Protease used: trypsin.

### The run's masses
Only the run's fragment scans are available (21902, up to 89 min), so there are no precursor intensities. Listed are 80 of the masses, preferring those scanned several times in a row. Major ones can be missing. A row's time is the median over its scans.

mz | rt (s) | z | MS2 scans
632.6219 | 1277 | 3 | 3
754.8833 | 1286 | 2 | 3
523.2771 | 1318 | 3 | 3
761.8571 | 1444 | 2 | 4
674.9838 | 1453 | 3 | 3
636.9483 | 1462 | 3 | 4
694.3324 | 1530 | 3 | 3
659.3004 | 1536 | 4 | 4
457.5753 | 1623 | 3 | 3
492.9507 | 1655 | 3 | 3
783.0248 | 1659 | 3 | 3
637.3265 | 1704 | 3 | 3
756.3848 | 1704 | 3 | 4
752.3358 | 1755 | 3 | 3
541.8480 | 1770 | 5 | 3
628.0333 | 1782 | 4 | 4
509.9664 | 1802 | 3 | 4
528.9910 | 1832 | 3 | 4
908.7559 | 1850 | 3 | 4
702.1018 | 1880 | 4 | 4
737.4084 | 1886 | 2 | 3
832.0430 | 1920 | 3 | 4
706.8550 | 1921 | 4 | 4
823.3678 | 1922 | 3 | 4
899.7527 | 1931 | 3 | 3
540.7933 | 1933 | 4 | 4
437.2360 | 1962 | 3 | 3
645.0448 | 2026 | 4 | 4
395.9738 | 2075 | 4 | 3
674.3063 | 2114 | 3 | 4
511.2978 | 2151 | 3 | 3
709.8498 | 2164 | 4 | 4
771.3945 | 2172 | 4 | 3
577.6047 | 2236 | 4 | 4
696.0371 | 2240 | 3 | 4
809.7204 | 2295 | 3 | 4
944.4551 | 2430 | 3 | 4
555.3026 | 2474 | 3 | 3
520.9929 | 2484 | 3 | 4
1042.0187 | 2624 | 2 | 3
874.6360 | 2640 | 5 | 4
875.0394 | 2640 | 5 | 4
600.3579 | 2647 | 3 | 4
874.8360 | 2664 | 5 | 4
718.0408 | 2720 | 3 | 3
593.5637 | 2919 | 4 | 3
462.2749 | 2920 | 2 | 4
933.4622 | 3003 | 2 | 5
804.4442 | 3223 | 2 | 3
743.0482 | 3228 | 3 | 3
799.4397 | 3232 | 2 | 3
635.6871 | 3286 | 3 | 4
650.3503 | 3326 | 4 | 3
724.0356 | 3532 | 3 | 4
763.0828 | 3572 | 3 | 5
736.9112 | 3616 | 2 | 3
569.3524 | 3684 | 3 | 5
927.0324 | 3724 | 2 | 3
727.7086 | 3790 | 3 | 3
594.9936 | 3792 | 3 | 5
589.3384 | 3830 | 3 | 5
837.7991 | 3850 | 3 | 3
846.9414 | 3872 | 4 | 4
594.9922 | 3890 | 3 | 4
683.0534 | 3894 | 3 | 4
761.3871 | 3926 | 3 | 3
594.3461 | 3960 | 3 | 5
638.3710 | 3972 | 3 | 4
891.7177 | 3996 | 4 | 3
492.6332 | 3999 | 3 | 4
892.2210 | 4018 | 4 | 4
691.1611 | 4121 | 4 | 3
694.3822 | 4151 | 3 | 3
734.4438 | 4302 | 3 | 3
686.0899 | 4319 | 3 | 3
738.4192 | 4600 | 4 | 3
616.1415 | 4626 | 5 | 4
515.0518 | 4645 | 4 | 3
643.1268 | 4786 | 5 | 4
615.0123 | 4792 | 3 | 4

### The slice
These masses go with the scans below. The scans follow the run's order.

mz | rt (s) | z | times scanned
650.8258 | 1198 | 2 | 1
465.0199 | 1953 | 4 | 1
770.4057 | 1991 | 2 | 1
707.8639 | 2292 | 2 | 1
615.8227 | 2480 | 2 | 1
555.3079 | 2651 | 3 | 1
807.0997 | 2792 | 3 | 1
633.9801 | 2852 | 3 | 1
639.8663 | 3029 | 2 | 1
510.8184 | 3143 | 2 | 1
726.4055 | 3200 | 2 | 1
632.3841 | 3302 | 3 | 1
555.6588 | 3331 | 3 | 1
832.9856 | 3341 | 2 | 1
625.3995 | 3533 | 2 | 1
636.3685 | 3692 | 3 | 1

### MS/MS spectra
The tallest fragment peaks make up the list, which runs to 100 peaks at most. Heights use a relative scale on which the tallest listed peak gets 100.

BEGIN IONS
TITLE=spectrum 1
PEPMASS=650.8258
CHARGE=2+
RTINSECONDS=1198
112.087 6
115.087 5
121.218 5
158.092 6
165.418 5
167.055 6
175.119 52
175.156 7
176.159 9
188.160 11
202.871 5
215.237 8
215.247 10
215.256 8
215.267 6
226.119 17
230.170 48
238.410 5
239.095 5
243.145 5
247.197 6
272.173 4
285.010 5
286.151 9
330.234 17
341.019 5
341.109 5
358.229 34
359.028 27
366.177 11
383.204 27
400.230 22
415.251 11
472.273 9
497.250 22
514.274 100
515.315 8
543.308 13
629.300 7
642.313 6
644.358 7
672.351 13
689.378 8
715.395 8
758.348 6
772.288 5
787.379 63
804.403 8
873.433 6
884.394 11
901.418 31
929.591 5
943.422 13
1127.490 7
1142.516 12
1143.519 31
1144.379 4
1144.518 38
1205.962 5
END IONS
Ion assignments:
- 112.087: immonium R-17
- 158.092: y(1)-17
- 175.119: y(1)
- 226.119: int(PQ)
- 230.170: whole tag
- 286.151: y(2)-17
- 330.234: a(1)
- 358.229: b(1)
- 383.204: y(3)-17
- 400.230: y(3)
- 415.251: b(2)
- 472.273: b(3)
- 497.250: y(4)-17
- 514.274: y(4)
- 515.315: a(4)
- 543.308: b(4)
- 629.300: y(5)
- 642.313: prec-17^2
- 644.358: a(5)
- 672.351: b(5)
- 758.348: y(6)
- 787.379: b(6)
- 873.433: a(7)
- 884.394: b(7)-17
- 901.418: b(7)
- 943.422: y(9)
Top candidate: (+229.16)-QGGAEDNPQR, near certain, 99%

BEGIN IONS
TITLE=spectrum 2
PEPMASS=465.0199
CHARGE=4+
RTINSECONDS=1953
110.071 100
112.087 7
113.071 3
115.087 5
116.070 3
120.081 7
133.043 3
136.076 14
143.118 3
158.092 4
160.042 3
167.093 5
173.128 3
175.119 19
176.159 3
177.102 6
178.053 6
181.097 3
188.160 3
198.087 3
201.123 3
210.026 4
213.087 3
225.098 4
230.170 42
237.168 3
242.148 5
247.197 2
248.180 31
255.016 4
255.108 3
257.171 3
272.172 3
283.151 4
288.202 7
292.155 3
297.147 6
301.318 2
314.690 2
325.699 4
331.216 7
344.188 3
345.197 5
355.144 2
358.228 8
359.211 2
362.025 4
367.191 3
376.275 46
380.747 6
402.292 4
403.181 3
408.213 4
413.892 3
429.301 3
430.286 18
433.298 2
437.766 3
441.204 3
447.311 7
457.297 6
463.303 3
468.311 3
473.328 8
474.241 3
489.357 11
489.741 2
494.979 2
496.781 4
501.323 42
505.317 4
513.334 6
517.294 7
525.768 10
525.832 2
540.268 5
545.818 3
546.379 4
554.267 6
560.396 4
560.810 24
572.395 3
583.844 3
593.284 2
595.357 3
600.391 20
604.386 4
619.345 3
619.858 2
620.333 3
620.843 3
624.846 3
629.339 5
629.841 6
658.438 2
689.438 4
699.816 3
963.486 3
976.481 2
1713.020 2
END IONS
Ion assignments:
- 110.071: immonium H
- 112.087: immonium R-17
- 225.098: int(HS)
- 230.170: whole tag
- 331.216: b(1)
- 345.197: y(7)^3
- 376.275: y(1)
- 380.747: y(4)^2
- 402.292: a(2)
- 430.286: b(2)
- 473.328: a(3)
- 489.357: y(2)
- 501.323: b(3)
- 517.294: y(7)^2
- 560.810: y(8)^2
- 572.395: a(4)
- 600.391: b(4)
- 604.386: y(3)
- 620.333: y(9)-18^2
- 629.339: y(9)^2
- 629.841: y(9)^2 13C
Top candidate: (+229.16)-TVAVHSSADRDLK(+229.16), near certain, 99%

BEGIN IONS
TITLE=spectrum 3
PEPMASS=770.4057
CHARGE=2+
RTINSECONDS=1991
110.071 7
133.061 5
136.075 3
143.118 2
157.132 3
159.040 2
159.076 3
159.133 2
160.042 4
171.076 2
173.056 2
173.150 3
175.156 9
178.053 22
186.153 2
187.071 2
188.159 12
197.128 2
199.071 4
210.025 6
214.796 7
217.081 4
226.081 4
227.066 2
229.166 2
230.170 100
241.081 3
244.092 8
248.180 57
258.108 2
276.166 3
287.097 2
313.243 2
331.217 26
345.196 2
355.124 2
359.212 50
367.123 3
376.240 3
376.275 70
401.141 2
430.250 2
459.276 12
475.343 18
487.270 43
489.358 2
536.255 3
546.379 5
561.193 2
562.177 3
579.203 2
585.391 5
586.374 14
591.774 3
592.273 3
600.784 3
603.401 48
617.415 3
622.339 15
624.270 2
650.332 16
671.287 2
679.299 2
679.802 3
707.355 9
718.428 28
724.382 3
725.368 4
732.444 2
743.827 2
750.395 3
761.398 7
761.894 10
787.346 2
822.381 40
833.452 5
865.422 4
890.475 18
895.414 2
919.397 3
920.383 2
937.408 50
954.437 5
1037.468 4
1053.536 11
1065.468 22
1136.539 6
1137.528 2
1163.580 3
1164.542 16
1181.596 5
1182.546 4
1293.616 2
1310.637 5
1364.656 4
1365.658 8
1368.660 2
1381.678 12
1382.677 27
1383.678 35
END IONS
Ion assignments:
- 136.075: immonium Y
- 173.056: int(GD)
- 230.170: whole tag
- 244.092: int(DQ)
- 331.217: a(1)
- 359.212: b(1)
- 376.275: y(1)
- 459.276: a(2)
- 475.343: y(2)
- 487.270: b(2)
- 585.391: y(3)-18
- 586.374: y(3)-17
- 603.401: y(3)
- 622.339: a(3)
- 650.332: b(3)
- 707.355: b(4)
- 718.428: y(4)
- 761.398: prec-18^2
- 761.894: prec-17^2
- 822.381: b(5)
- 833.452: y(5)
- 890.475: y(6)
- 919.397: b(6)-18
- 920.383: b(6)-17
- 937.408: b(6)
- 1037.468: a(7)
- 1053.536: y(7)
- 1065.468: b(7)
- 1136.539: a(8)
- 1163.580: y(8)-18
- 1164.542: b(8)
- 1181.596: y(8)
Top candidate: (+229.16)-EQYGDDQVK(+229.16), near certain, 99%

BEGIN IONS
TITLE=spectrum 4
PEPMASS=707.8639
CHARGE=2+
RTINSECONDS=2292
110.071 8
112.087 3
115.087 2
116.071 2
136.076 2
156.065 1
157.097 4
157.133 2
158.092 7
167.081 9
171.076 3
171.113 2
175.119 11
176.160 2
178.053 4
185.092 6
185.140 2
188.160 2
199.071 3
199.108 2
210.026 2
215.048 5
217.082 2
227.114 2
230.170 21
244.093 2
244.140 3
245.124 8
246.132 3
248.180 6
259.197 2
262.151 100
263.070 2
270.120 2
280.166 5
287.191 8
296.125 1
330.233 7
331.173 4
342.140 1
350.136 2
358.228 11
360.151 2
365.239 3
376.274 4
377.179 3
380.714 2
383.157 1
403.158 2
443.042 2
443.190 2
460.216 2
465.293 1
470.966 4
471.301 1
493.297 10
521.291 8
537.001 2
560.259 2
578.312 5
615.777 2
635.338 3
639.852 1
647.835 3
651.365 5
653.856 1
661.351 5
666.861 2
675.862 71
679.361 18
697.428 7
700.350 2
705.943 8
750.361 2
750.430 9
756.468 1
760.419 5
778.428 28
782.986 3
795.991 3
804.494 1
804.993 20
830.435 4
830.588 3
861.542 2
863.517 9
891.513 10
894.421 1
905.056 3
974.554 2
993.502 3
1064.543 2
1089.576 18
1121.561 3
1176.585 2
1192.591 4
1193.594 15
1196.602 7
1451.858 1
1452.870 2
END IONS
Ion assignments:
- 112.087: immonium R-17
- 136.076: immonium Y
- 158.092: y(1)-17
- 175.119: y(1)
- 230.170: whole tag
- 244.140: y(2)-18
- 245.124: y(2)-17
- 259.197: a(1)
- 262.151: y(2)
- 263.070: int(M(+15.99)D)
- 287.191: b(1)
- 330.233: a(2)
- 358.228: b(2)
- 360.151: y(3)-17
- 377.179: y(3)
- 460.216: y(4)-64
- 493.297: a(3)
- 521.291: b(3)
- 578.312: b(4)
- 651.365: a(5)
- 661.351: b(5)-18
- 675.862: prec-64^2
- 679.361: b(5)
- 750.430: a(6)
- 760.419: b(6)-18
- 778.428: b(6)
- 830.435: y(8)-64
- 863.517: a(7)
- 891.513: b(7)
- 974.554: b(8)-64
- 993.502: y(9)-64
- 1089.576: b(9)-64
Top candidate: (+229.16)-GAYGTVIM(+15.99)DSR, near certain, 99%

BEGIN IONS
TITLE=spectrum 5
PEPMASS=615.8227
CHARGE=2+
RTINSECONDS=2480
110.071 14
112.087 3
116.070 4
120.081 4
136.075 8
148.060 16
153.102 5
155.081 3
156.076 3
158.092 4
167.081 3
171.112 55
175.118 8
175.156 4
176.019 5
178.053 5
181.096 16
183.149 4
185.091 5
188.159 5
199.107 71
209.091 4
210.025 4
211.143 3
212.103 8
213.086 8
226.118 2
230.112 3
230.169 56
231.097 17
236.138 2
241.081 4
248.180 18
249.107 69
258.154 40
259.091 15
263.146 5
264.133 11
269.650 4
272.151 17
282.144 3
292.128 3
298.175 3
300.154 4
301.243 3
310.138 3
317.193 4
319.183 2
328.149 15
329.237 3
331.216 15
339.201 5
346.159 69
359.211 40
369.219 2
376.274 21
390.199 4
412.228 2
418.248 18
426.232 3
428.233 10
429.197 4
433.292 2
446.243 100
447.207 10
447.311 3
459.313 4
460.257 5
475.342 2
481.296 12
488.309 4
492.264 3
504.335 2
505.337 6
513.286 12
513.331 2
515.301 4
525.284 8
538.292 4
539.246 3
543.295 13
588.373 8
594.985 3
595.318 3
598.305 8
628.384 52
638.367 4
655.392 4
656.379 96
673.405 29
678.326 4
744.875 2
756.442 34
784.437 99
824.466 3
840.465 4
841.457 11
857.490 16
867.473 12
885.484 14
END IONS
Ion assignments:
- 148.060: y(1)
- 167.081: int(SP-18)
- 171.112: int(TP-28)
- 181.096: int(TP-18)
- 183.149: int(PL-28)
- 185.091: int(SP)
- 199.107: int(TP)
- 211.143: int(PL)
- 212.103: int(QT-18)
- 230.112: int(QT)
- 230.169: whole tag
- 231.097: y(2)-18
- 249.107: y(2)
- 282.144: int(TPT-18)
- 298.175: int(SPL)
- 300.154: int(TPT)
- 328.149: y(3)-18
- 331.216: a(1)
- 339.201: int(PLQ)
- 346.159: y(3)
- 359.211: b(1)
- 418.248: a(2)
- 426.232: int(SPLQ)
- 428.233: b(2)-18
- 429.197: y(4)-18
- 446.243: b(2)
- 447.207: y(4)
- 515.301: a(3)
- 525.284: b(3)-18
- 543.295: b(3)
- 628.384: a(4)
- 638.367: b(4)-18
- 656.379: b(4)
- 756.442: a(5)
- 784.437: b(5)
- 857.490: a(6)
- 867.473: b(6)-18
- 885.484: b(6)
Top candidate: (+229.16)-ESPLQTPTE, near certain, 99%

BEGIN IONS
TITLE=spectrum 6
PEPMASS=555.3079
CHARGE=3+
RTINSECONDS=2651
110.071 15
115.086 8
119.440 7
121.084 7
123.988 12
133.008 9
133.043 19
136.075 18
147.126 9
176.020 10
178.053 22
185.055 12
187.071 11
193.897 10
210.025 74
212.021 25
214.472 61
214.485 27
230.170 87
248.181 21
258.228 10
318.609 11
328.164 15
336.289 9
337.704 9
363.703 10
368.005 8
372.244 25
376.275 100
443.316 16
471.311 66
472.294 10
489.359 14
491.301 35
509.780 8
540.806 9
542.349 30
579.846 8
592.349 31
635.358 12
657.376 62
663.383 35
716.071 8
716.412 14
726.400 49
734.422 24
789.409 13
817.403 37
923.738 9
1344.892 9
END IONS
Ion assignments:
- 133.043: immonium C(cam)
- 187.071: int(AD)
- 230.170: whole tag
- 372.244: b(2)
- 376.275: y(1)
- 443.316: a(3)
- 471.311: b(3)
- 491.301: y(2)
- 542.349: b(4)
- 592.349: y(3)
- 657.376: b(5)
- 663.383: y(4)
- 716.412: y(5)-18
- 734.422: y(5)
- 789.409: a(6)
- 817.403: b(6)
Top candidate: (+229.16)-AAVADC(+57.02)LAATDK(+229.16), near certain, 99%

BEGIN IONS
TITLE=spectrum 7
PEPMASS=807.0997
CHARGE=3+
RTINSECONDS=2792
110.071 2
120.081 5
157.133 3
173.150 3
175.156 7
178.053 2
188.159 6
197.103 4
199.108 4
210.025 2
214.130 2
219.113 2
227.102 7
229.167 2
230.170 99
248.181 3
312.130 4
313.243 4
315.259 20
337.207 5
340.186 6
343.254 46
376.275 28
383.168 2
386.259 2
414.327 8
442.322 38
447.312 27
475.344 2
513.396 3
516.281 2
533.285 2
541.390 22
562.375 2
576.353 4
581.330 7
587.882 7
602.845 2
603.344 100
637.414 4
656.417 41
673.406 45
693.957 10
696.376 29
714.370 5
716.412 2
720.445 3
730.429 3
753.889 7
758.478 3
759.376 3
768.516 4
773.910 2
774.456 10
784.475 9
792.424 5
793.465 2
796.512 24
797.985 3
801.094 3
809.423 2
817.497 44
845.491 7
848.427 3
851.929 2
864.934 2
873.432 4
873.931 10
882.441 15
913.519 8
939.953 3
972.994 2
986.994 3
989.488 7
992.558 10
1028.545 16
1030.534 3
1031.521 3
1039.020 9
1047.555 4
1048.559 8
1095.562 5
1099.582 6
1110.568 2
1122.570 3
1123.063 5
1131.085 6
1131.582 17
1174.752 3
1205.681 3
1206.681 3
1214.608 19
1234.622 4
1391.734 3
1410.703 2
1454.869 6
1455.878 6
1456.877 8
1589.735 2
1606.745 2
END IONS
Ion assignments:
- 120.081: immonium F
- 199.108: int(TP)
- 214.130: int(GR)
- 219.113: int(FA)
- 227.102: int(PE)
- 230.170: whole tag
- 315.259: a(1)
- 337.207: y(4)^2
- 343.254: b(1)
- 376.275: y(1)
- 414.327: a(2)
- 442.322: b(2)
- 447.312: y(2)
- 513.396: a(3)
- 541.390: b(3)
- 576.353: y(3)
- 603.344: y(9)^2
- 656.417: b(4)
- 673.406: y(4)
- 696.376: y(11)^2
- 714.370: b(11)^2
- 753.889: y(12)^2
- 774.456: y(5)
- 784.475: b(5)
- 801.094: prec-18^3
- 845.491: y(6)
- 864.934: b(14)-18^2
- 873.432: y(14)-18^2
- 882.441: y(14)^2
- 913.519: b(6)
- 939.953: y(15)^2
- 986.994: b(16)^2
- 989.488: y(16)^2
- 992.558: y(7)
- 1028.545: b(7)
- 1039.020: y(17)^2
- 1099.582: b(8)
- 1205.681: y(9)
- 1206.681: y(9) 13C
- 1214.608: b(9)
- 1391.734: y(11)
- 1410.703: b(11)-17
Top candidate: (+229.16)-LVVDQEDADGRFATPEAK(+229.16), near certain, 99%

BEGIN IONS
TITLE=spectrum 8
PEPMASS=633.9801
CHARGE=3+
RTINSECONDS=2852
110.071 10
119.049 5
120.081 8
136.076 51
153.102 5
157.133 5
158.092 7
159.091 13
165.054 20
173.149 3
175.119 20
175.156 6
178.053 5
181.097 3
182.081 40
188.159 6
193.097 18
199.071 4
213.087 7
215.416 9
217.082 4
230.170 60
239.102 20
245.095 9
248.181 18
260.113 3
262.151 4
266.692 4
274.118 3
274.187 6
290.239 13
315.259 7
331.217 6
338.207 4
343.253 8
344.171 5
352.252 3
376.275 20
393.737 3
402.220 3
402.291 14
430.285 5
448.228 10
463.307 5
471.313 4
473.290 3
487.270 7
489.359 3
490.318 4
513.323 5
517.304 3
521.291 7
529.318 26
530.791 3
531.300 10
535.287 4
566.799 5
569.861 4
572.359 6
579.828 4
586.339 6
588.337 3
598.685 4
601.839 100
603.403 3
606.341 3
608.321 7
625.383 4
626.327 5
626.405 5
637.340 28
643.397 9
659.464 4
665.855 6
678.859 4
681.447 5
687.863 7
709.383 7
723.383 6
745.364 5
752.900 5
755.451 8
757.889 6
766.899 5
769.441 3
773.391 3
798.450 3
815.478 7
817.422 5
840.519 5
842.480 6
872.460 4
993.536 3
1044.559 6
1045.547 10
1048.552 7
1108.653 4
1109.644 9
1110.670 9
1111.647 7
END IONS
Ion assignments:
- 120.081: immonium F
- 136.076: immonium Y
- 182.081: y(1)
- 230.170: whole tag
- 239.102: y(2)
- 315.259: a(1)
- 343.253: b(1)
- 393.737: b(5)^2
- 529.318: b(3)
- 531.300: b(7)^2
- 579.828: b(8)^2
- 637.340: b(9)^2
- 678.859: b(10)-18^2
- 687.863: b(10)^2
- 723.383: b(11)^2
- 757.889: b(12)-18^2
- 766.899: b(12)^2
- 769.441: b(5)-17
- 1044.559: b(7)-17
Top candidate: (+229.16)-LADTRFQPDTASEGY, near certain, 99%

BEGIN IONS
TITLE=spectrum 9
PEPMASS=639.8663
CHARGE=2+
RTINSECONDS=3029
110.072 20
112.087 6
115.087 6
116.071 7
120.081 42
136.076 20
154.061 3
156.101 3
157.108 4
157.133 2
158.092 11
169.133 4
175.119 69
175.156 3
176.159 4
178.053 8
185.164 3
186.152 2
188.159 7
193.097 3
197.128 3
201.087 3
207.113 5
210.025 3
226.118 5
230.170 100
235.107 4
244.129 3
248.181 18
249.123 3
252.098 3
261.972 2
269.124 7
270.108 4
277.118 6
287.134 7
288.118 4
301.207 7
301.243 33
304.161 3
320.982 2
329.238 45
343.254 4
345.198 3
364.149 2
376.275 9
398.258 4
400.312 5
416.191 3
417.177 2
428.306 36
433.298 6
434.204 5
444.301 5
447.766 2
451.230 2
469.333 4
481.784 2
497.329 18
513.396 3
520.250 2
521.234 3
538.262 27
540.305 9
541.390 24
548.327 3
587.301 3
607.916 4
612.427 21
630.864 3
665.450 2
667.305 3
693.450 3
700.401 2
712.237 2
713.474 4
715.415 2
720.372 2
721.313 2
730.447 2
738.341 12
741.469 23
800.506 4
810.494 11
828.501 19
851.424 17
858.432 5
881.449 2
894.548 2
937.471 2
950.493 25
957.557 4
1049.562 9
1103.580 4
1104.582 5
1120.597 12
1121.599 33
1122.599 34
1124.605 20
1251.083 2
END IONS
Ion assignments:
- 112.087: immonium R-17
- 120.081: immonium F
- 157.108: y(1)-18
- 158.092: y(1)-17
- 175.119: y(1)
- 201.087: int(AE)
- 207.113: int(SF-28)
- 230.170: whole tag
- 235.107: int(SF)
- 249.123: int(FE-28)
- 270.108: int(AES-18)
- 277.118: int(FE)
- 287.134: y(2)-17
- 288.118: int(AES)
- 301.243: a(1)
- 304.161: y(2)
- 329.238: b(1)
- 364.149: int(ESF)
- 400.312: a(2)
- 428.306: b(2)
- 434.204: y(3)-17
- 451.230: y(3)
- 513.396: a(3)
- 520.250: y(4)-18
- 521.234: y(4)-17
- 538.262: y(4)
- 541.390: b(3)
- 612.427: b(4)
- 630.864: prec-18^2
- 667.305: y(5)
- 713.474: a(5)
- 721.313: y(6)-17
- 738.341: y(6)
- 741.469: b(5)
- 800.506: a(6)
- 810.494: b(6)-18
- 828.501: b(6)
- 851.424: y(7)
- 950.493: y(8)
- 957.557: b(7)-18
Top candidate: (+229.16)-VVIAESFER, near certain, 99%

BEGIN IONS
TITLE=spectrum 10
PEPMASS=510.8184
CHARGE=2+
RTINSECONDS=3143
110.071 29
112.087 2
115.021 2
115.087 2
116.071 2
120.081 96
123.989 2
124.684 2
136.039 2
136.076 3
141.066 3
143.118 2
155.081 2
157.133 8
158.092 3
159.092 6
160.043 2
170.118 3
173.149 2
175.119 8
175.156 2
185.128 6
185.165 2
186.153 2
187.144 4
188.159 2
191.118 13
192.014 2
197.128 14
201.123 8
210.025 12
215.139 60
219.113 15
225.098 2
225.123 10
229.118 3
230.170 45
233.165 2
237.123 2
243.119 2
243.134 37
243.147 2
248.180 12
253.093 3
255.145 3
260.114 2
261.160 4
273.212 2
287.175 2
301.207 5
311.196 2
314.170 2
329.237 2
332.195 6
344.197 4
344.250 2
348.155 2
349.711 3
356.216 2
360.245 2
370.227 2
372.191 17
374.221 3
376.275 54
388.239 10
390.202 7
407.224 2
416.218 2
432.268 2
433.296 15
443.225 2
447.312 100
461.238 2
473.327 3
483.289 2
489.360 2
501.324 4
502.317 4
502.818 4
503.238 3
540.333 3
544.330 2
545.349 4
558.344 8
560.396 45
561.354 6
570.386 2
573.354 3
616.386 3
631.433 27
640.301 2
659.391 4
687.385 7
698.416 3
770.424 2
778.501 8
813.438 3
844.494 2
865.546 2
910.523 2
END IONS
Ion assignments:
- 120.081: immonium F
- 157.133: int(AL-28)
- 185.128: int(AL)
- 191.118: int(FA-28)
- 215.139: a(2)
- 219.113: int(FA)
- 225.123: b(2)-18
- 230.170: whole tag
- 233.165: int(LF-28)
- 243.134: b(2)
- 261.160: int(LF)
- 332.195: int(LFA)
- 372.191: b(3)-18
- 376.275: y(1)
- 390.202: b(3)
- 443.225: b(4)-18
- 447.312: y(2)
- 461.238: b(4)
- 560.396: y(3)
- 631.433: y(4)
- 778.501: y(5)
Top candidate: ELFALAK(+229.16), very likely, 95%

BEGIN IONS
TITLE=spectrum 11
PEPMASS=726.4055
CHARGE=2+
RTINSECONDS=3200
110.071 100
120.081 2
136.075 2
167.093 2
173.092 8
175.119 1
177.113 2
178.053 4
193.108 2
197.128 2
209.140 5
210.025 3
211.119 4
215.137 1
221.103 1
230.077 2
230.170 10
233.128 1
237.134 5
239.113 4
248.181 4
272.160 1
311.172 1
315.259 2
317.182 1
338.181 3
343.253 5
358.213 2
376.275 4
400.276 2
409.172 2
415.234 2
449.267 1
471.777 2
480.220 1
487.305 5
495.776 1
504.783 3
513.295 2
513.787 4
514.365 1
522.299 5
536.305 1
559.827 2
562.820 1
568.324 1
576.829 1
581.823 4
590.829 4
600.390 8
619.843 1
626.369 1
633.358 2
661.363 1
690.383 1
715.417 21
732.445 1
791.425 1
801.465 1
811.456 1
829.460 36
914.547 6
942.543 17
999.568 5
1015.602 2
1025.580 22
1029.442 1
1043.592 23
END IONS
Ion assignments:
- 110.071: immonium H
- 173.092: y(2)
- 197.128: int(VP)
- 209.140: int(HV-28)
- 211.119: int(TH-28)
- 215.137: int(IT)
- 221.103: int(TH-18)
- 230.077: int(DN)
- 230.170: whole tag
- 237.134: int(HV)
- 239.113: int(TH)
- 272.160: y(3)
- 315.259: a(1)
- 338.181: int(THV)
- 343.253: b(1)
- 400.276: b(2)
- 487.305: b(3)
- 581.823: b(9)-18^2
- 590.829: b(9)^2
- 600.390: b(4)
- 715.417: b(5)
- 801.465: a(6)
- 811.456: b(6)-18
- 829.460: b(6)
- 914.547: a(7)
- 942.543: b(7)
- 1015.602: a(8)
- 1025.580: b(8)-18
- 1043.592: b(8)
Top candidate: (+229.16)-IGSLDNITHVPG, near certain, 99%

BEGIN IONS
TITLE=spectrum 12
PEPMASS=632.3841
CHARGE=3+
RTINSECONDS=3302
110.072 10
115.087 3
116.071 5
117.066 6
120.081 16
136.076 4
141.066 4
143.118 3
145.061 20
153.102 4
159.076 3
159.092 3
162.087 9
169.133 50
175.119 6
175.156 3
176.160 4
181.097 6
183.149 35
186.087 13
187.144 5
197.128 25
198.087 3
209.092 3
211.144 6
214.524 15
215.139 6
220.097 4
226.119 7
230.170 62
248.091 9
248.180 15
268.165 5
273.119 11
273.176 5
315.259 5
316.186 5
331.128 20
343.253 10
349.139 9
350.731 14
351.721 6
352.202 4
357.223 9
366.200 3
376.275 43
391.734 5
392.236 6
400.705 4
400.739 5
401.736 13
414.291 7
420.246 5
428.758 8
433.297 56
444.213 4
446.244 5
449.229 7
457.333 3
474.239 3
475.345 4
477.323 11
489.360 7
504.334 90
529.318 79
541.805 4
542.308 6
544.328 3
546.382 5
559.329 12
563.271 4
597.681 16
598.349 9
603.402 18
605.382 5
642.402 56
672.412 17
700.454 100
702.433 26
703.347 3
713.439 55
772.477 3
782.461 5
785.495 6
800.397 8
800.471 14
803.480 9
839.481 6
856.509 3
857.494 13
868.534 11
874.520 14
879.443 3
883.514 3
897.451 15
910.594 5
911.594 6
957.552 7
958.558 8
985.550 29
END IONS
Ion assignments:
- 117.066: int(SG-28)
- 141.066: int(AS-18)
- 145.061: int(SG)
- 159.076: int(AS)
- 169.133: int(PV-28)
- 183.149: int(PL-28)
- 186.087: int(GQ)
- 197.128: int(PV)
- 211.144: int(PL)
- 226.119: int(QP)
- 230.170: whole tag
- 268.165: int(PVA)
- 273.119: int(SGQ)
- 315.259: a(1)
- 343.253: b(1)
- 350.731: y(5)^2
- 376.275: y(1)
- 414.291: b(2)
- 433.297: y(2)
- 504.334: y(3)
- 529.318: b(3)
- 603.402: y(4)
- 642.402: b(4)
- 700.454: y(5)
- 713.439: b(5)
- 772.477: a(6)
- 782.461: b(6)-18
- 800.471: b(6)
- 839.481: b(7)-18
- 857.494: b(7)
- 910.594: y(7)
- 911.594: y(7) 13C
- 957.552: a(8)
- 985.550: b(8)
Top candidate: (+229.16)-LADIASGQPLPVAGK(+229.16), near certain, 99%

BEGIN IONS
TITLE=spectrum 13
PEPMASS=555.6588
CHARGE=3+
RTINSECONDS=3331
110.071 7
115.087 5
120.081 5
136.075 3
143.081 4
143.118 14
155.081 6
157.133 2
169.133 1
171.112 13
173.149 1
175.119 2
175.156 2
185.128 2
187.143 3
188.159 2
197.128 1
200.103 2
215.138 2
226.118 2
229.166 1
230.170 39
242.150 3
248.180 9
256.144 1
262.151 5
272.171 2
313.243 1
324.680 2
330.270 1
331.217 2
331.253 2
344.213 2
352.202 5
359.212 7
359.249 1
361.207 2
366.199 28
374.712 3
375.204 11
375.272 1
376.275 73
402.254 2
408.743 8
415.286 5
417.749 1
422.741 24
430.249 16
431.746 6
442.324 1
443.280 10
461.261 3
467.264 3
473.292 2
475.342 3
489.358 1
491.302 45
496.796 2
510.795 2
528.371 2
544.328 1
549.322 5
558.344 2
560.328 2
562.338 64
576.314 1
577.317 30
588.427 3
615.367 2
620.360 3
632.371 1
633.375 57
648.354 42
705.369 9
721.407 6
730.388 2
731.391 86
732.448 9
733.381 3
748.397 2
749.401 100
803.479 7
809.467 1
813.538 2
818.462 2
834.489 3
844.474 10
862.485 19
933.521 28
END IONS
Ion assignments:
- 115.087: int(AA-28)
- 120.081: immonium F
- 143.081: int(AA)
- 143.118: int(AV-28)
- 157.133: int(IA-28)
- 171.112: int(AV)
- 185.128: int(IA)
- 187.143: int(TI-28)
- 197.128: int(TI-18)
- 215.138: int(TI)
- 230.170: whole tag
- 242.150: int(AVA)
- 331.217: a(1)
- 359.212: b(1)
- 359.249: y(1)-17
- 376.275: y(1)
- 402.254: a(2)
- 430.249: b(2)
- 473.292: y(2)-18
- 491.302: y(2)
- 544.328: y(3)-18
- 549.322: a(3)
- 562.338: y(3)
- 577.317: b(3)
- 615.367: y(4)-18
- 620.360: a(4)
- 633.375: y(4)
- 648.354: b(4)
- 721.407: a(5)
- 731.391: b(5)-18
- 732.448: y(5)
- 749.401: b(5)
- 803.479: y(6)
- 834.489: a(6)
- 844.474: b(6)-18
- 862.485: b(6)
- 933.521: b(7)
Top candidate: (+229.16)-EAFATIAVAADK(+229.16), near certain, 99%

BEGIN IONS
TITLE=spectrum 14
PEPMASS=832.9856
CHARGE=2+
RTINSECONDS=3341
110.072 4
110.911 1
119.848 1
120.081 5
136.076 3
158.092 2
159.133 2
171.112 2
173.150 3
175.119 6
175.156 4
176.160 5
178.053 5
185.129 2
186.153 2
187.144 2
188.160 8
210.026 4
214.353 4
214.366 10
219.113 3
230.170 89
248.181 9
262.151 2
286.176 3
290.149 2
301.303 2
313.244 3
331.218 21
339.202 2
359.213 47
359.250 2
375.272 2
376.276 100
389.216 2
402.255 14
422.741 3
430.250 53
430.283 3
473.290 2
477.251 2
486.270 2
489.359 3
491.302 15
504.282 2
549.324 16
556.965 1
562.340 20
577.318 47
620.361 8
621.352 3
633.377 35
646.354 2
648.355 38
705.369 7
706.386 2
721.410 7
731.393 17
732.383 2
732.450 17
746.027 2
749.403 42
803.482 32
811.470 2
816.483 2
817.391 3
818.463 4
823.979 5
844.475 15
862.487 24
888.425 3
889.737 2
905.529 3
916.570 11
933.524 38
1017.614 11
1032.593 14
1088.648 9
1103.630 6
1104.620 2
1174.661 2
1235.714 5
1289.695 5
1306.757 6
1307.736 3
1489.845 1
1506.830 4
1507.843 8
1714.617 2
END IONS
The same neutral mass as scan 13, at another charge and at about the same time. Shared peaks include that scan's b(6), b(7), y(1), y(2), y(3), y(4), y(5) and y(6).
Ion assignments:
- 120.081: immonium F
- 171.112: int(AV)
- 185.129: int(IA)
- 219.113: int(AF)
- 230.170: whole tag
- 286.176: int(ATI)
- 290.149: int(AFA)
- 331.218: a(1)
- 359.213: b(1)
- 359.250: y(1)-17
- 376.276: y(1)
- 402.255: a(2)
- 430.250: b(2)
- 473.290: y(2)-18
- 491.302: y(2)
- 549.324: a(3)
- 562.340: y(3)
- 577.318: b(3)
- 620.361: a(4)
- 633.377: y(4)
- 648.355: b(4)
- 721.410: a(5)
- 731.393: b(5)-18
- 732.450: y(5)
- 749.403: b(5)
- 803.482: y(6)
- 823.979: prec-18^2
- 844.475: b(6)-18
- 862.487: b(6)
- 905.529: a(7)
- 916.570: y(7)
- 933.524: b(7)
- 1017.614: y(8)
- 1032.593: b(8)
- 1088.648: y(9)
- 1103.630: b(9)
- 1174.661: b(10)
- 1235.714: y(10)
- 1289.695: b(11)
- 1306.757: y(11)
Top candidate: (+229.16)-EAFATIAVAADK(+229.16), near certain, 99%

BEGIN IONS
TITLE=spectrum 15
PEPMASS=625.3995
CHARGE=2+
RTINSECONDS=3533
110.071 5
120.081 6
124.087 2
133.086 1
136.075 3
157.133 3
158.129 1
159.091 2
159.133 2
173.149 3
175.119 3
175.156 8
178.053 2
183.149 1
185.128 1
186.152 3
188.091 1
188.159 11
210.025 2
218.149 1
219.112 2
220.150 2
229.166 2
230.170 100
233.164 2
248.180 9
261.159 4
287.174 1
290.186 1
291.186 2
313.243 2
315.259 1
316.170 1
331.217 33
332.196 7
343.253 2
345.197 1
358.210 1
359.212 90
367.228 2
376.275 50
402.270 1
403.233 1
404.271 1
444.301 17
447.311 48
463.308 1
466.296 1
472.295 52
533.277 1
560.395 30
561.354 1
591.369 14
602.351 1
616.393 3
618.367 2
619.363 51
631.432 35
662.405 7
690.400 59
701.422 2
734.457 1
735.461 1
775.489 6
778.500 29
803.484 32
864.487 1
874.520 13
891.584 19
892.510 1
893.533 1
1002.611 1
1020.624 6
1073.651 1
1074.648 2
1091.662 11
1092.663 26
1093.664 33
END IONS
Against scan 10, the neutral mass is about 229.16 Da heavier. The peaks in common include scan 10's y(1), y(2), y(3), y(4) and y(5). Shifted by that mass: that scan's b(2) to 472.295, b(3) to 619.363, b(4) to 690.400.
Ion assignments:
- 120.081: immonium F
- 157.133: int(AL-28)
- 185.128: int(AL)
- 219.112: int(FA)
- 230.170: whole tag
- 233.164: int(LF-28)
- 261.159: int(LF)
- 331.217: a(1)
- 332.196: int(LFA)
- 359.212: b(1)
- 376.275: y(1)
- 403.233: int(FALA)
- 444.301: a(2)
- 447.311: y(2)
- 472.295: b(2)
- 560.395: y(3)
- 591.369: a(3)
- 616.393: prec-18^2
- 619.363: b(3)
- 631.432: y(4)
- 662.405: a(4)
- 690.400: b(4)
- 775.489: a(5)
- 778.500: y(5)
- 803.484: b(5)
- 874.520: b(6)
- 891.584: y(6)
Top candidate: (+229.16)-ELFALAK(+229.16), near certain, 99%

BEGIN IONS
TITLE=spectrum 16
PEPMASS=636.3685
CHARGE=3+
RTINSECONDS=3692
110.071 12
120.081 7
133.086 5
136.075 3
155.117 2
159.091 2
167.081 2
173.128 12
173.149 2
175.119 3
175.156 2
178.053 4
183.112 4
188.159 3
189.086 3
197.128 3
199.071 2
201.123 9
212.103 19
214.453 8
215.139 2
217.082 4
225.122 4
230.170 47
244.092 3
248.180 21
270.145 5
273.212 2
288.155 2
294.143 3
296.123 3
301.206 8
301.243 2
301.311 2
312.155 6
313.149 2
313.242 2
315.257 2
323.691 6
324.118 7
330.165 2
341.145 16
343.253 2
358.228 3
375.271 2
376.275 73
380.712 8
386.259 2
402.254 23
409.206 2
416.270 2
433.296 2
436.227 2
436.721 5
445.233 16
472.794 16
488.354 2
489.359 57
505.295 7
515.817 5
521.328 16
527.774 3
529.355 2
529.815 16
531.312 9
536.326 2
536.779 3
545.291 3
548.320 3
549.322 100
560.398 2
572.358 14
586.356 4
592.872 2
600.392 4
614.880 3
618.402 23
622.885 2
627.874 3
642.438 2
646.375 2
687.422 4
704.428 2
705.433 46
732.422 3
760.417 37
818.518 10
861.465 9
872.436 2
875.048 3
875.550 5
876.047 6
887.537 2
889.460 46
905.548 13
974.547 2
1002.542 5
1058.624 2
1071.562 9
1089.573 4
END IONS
Ion assignments:
- 120.081: immonium F
- 173.128: int(LS-28)
- 183.112: int(LS-18)
- 189.086: int(SE-28)
- 199.071: int(SE-18)
- 201.123: int(LS)
- 212.103: int(PN)
- 217.082: int(SE)
- 230.170: whole tag
- 244.092: int(NE)
- 270.145: int(SLS-18)
- 273.212: a(1)
- 288.155: int(SLS)
- 301.206: b(1)
- 312.155: int(ELS-18)
- 330.165: int(ELS)
- 341.145: int(PNE)
- 376.275: y(1)
- 402.254: b(2)
- 489.359: y(2)
- 521.328: a(3)
- 531.312: b(3)-18
- 549.322: b(3)
- 600.392: y(3)-18
- 618.402: y(3)
- 646.375: b(4)
- 687.422: y(4)-18
- 705.433: y(4)
- 732.422: a(5)
- 760.417: b(5)
- 818.518: y(5)
- 861.465: a(6)
- 872.436: b(6)-17
- 887.537: y(6)-18
- 889.460: b(6)
- 905.548: y(6)
- 974.547: a(7)
- 1002.542: b(7)
- 1071.562: b(8)-18
- 1089.573: b(8)
Top candidate: (+229.16)-ATFPNELSLSELK(+229.16), near certain, 99%

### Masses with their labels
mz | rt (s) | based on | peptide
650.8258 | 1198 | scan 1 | (+229.16)-QGGAEDNPQR
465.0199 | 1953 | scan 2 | (+229.16)-TVAVHSSADRDLK(+229.16)
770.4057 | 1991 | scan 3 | (+229.16)-EQYGDDQVK(+229.16)
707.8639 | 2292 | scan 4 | (+229.16)-GAYGTVIM(+15.99)DSR
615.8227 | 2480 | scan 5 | (+229.16)-ESPLQTPTE
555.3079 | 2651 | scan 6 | (+229.16)-AAVADC(+57.02)LAATDK(+229.16)
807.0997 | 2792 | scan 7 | (+229.16)-LVVDQEDADGRFATPEAK(+229.16)
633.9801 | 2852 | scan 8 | (+229.16)-LADTRFQPDTASEGY
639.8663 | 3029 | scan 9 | (+229.16)-VVIAESFER
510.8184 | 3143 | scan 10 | ELFALAK(+229.16)
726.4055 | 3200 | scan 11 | (+229.16)-IGSLDNITHVPG
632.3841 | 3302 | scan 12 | (+229.16)-LADIASGQPLPVAGK(+229.16)
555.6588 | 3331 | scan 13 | (+229.16)-EAFATIAVAADK(+229.16)
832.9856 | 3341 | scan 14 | (+229.16)-EAFATIAVAADK(+229.16)
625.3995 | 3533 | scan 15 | (+229.16)-ELFALAK(+229.16)
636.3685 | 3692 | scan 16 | (+229.16)-ATFPNELSLSELK(+229.16)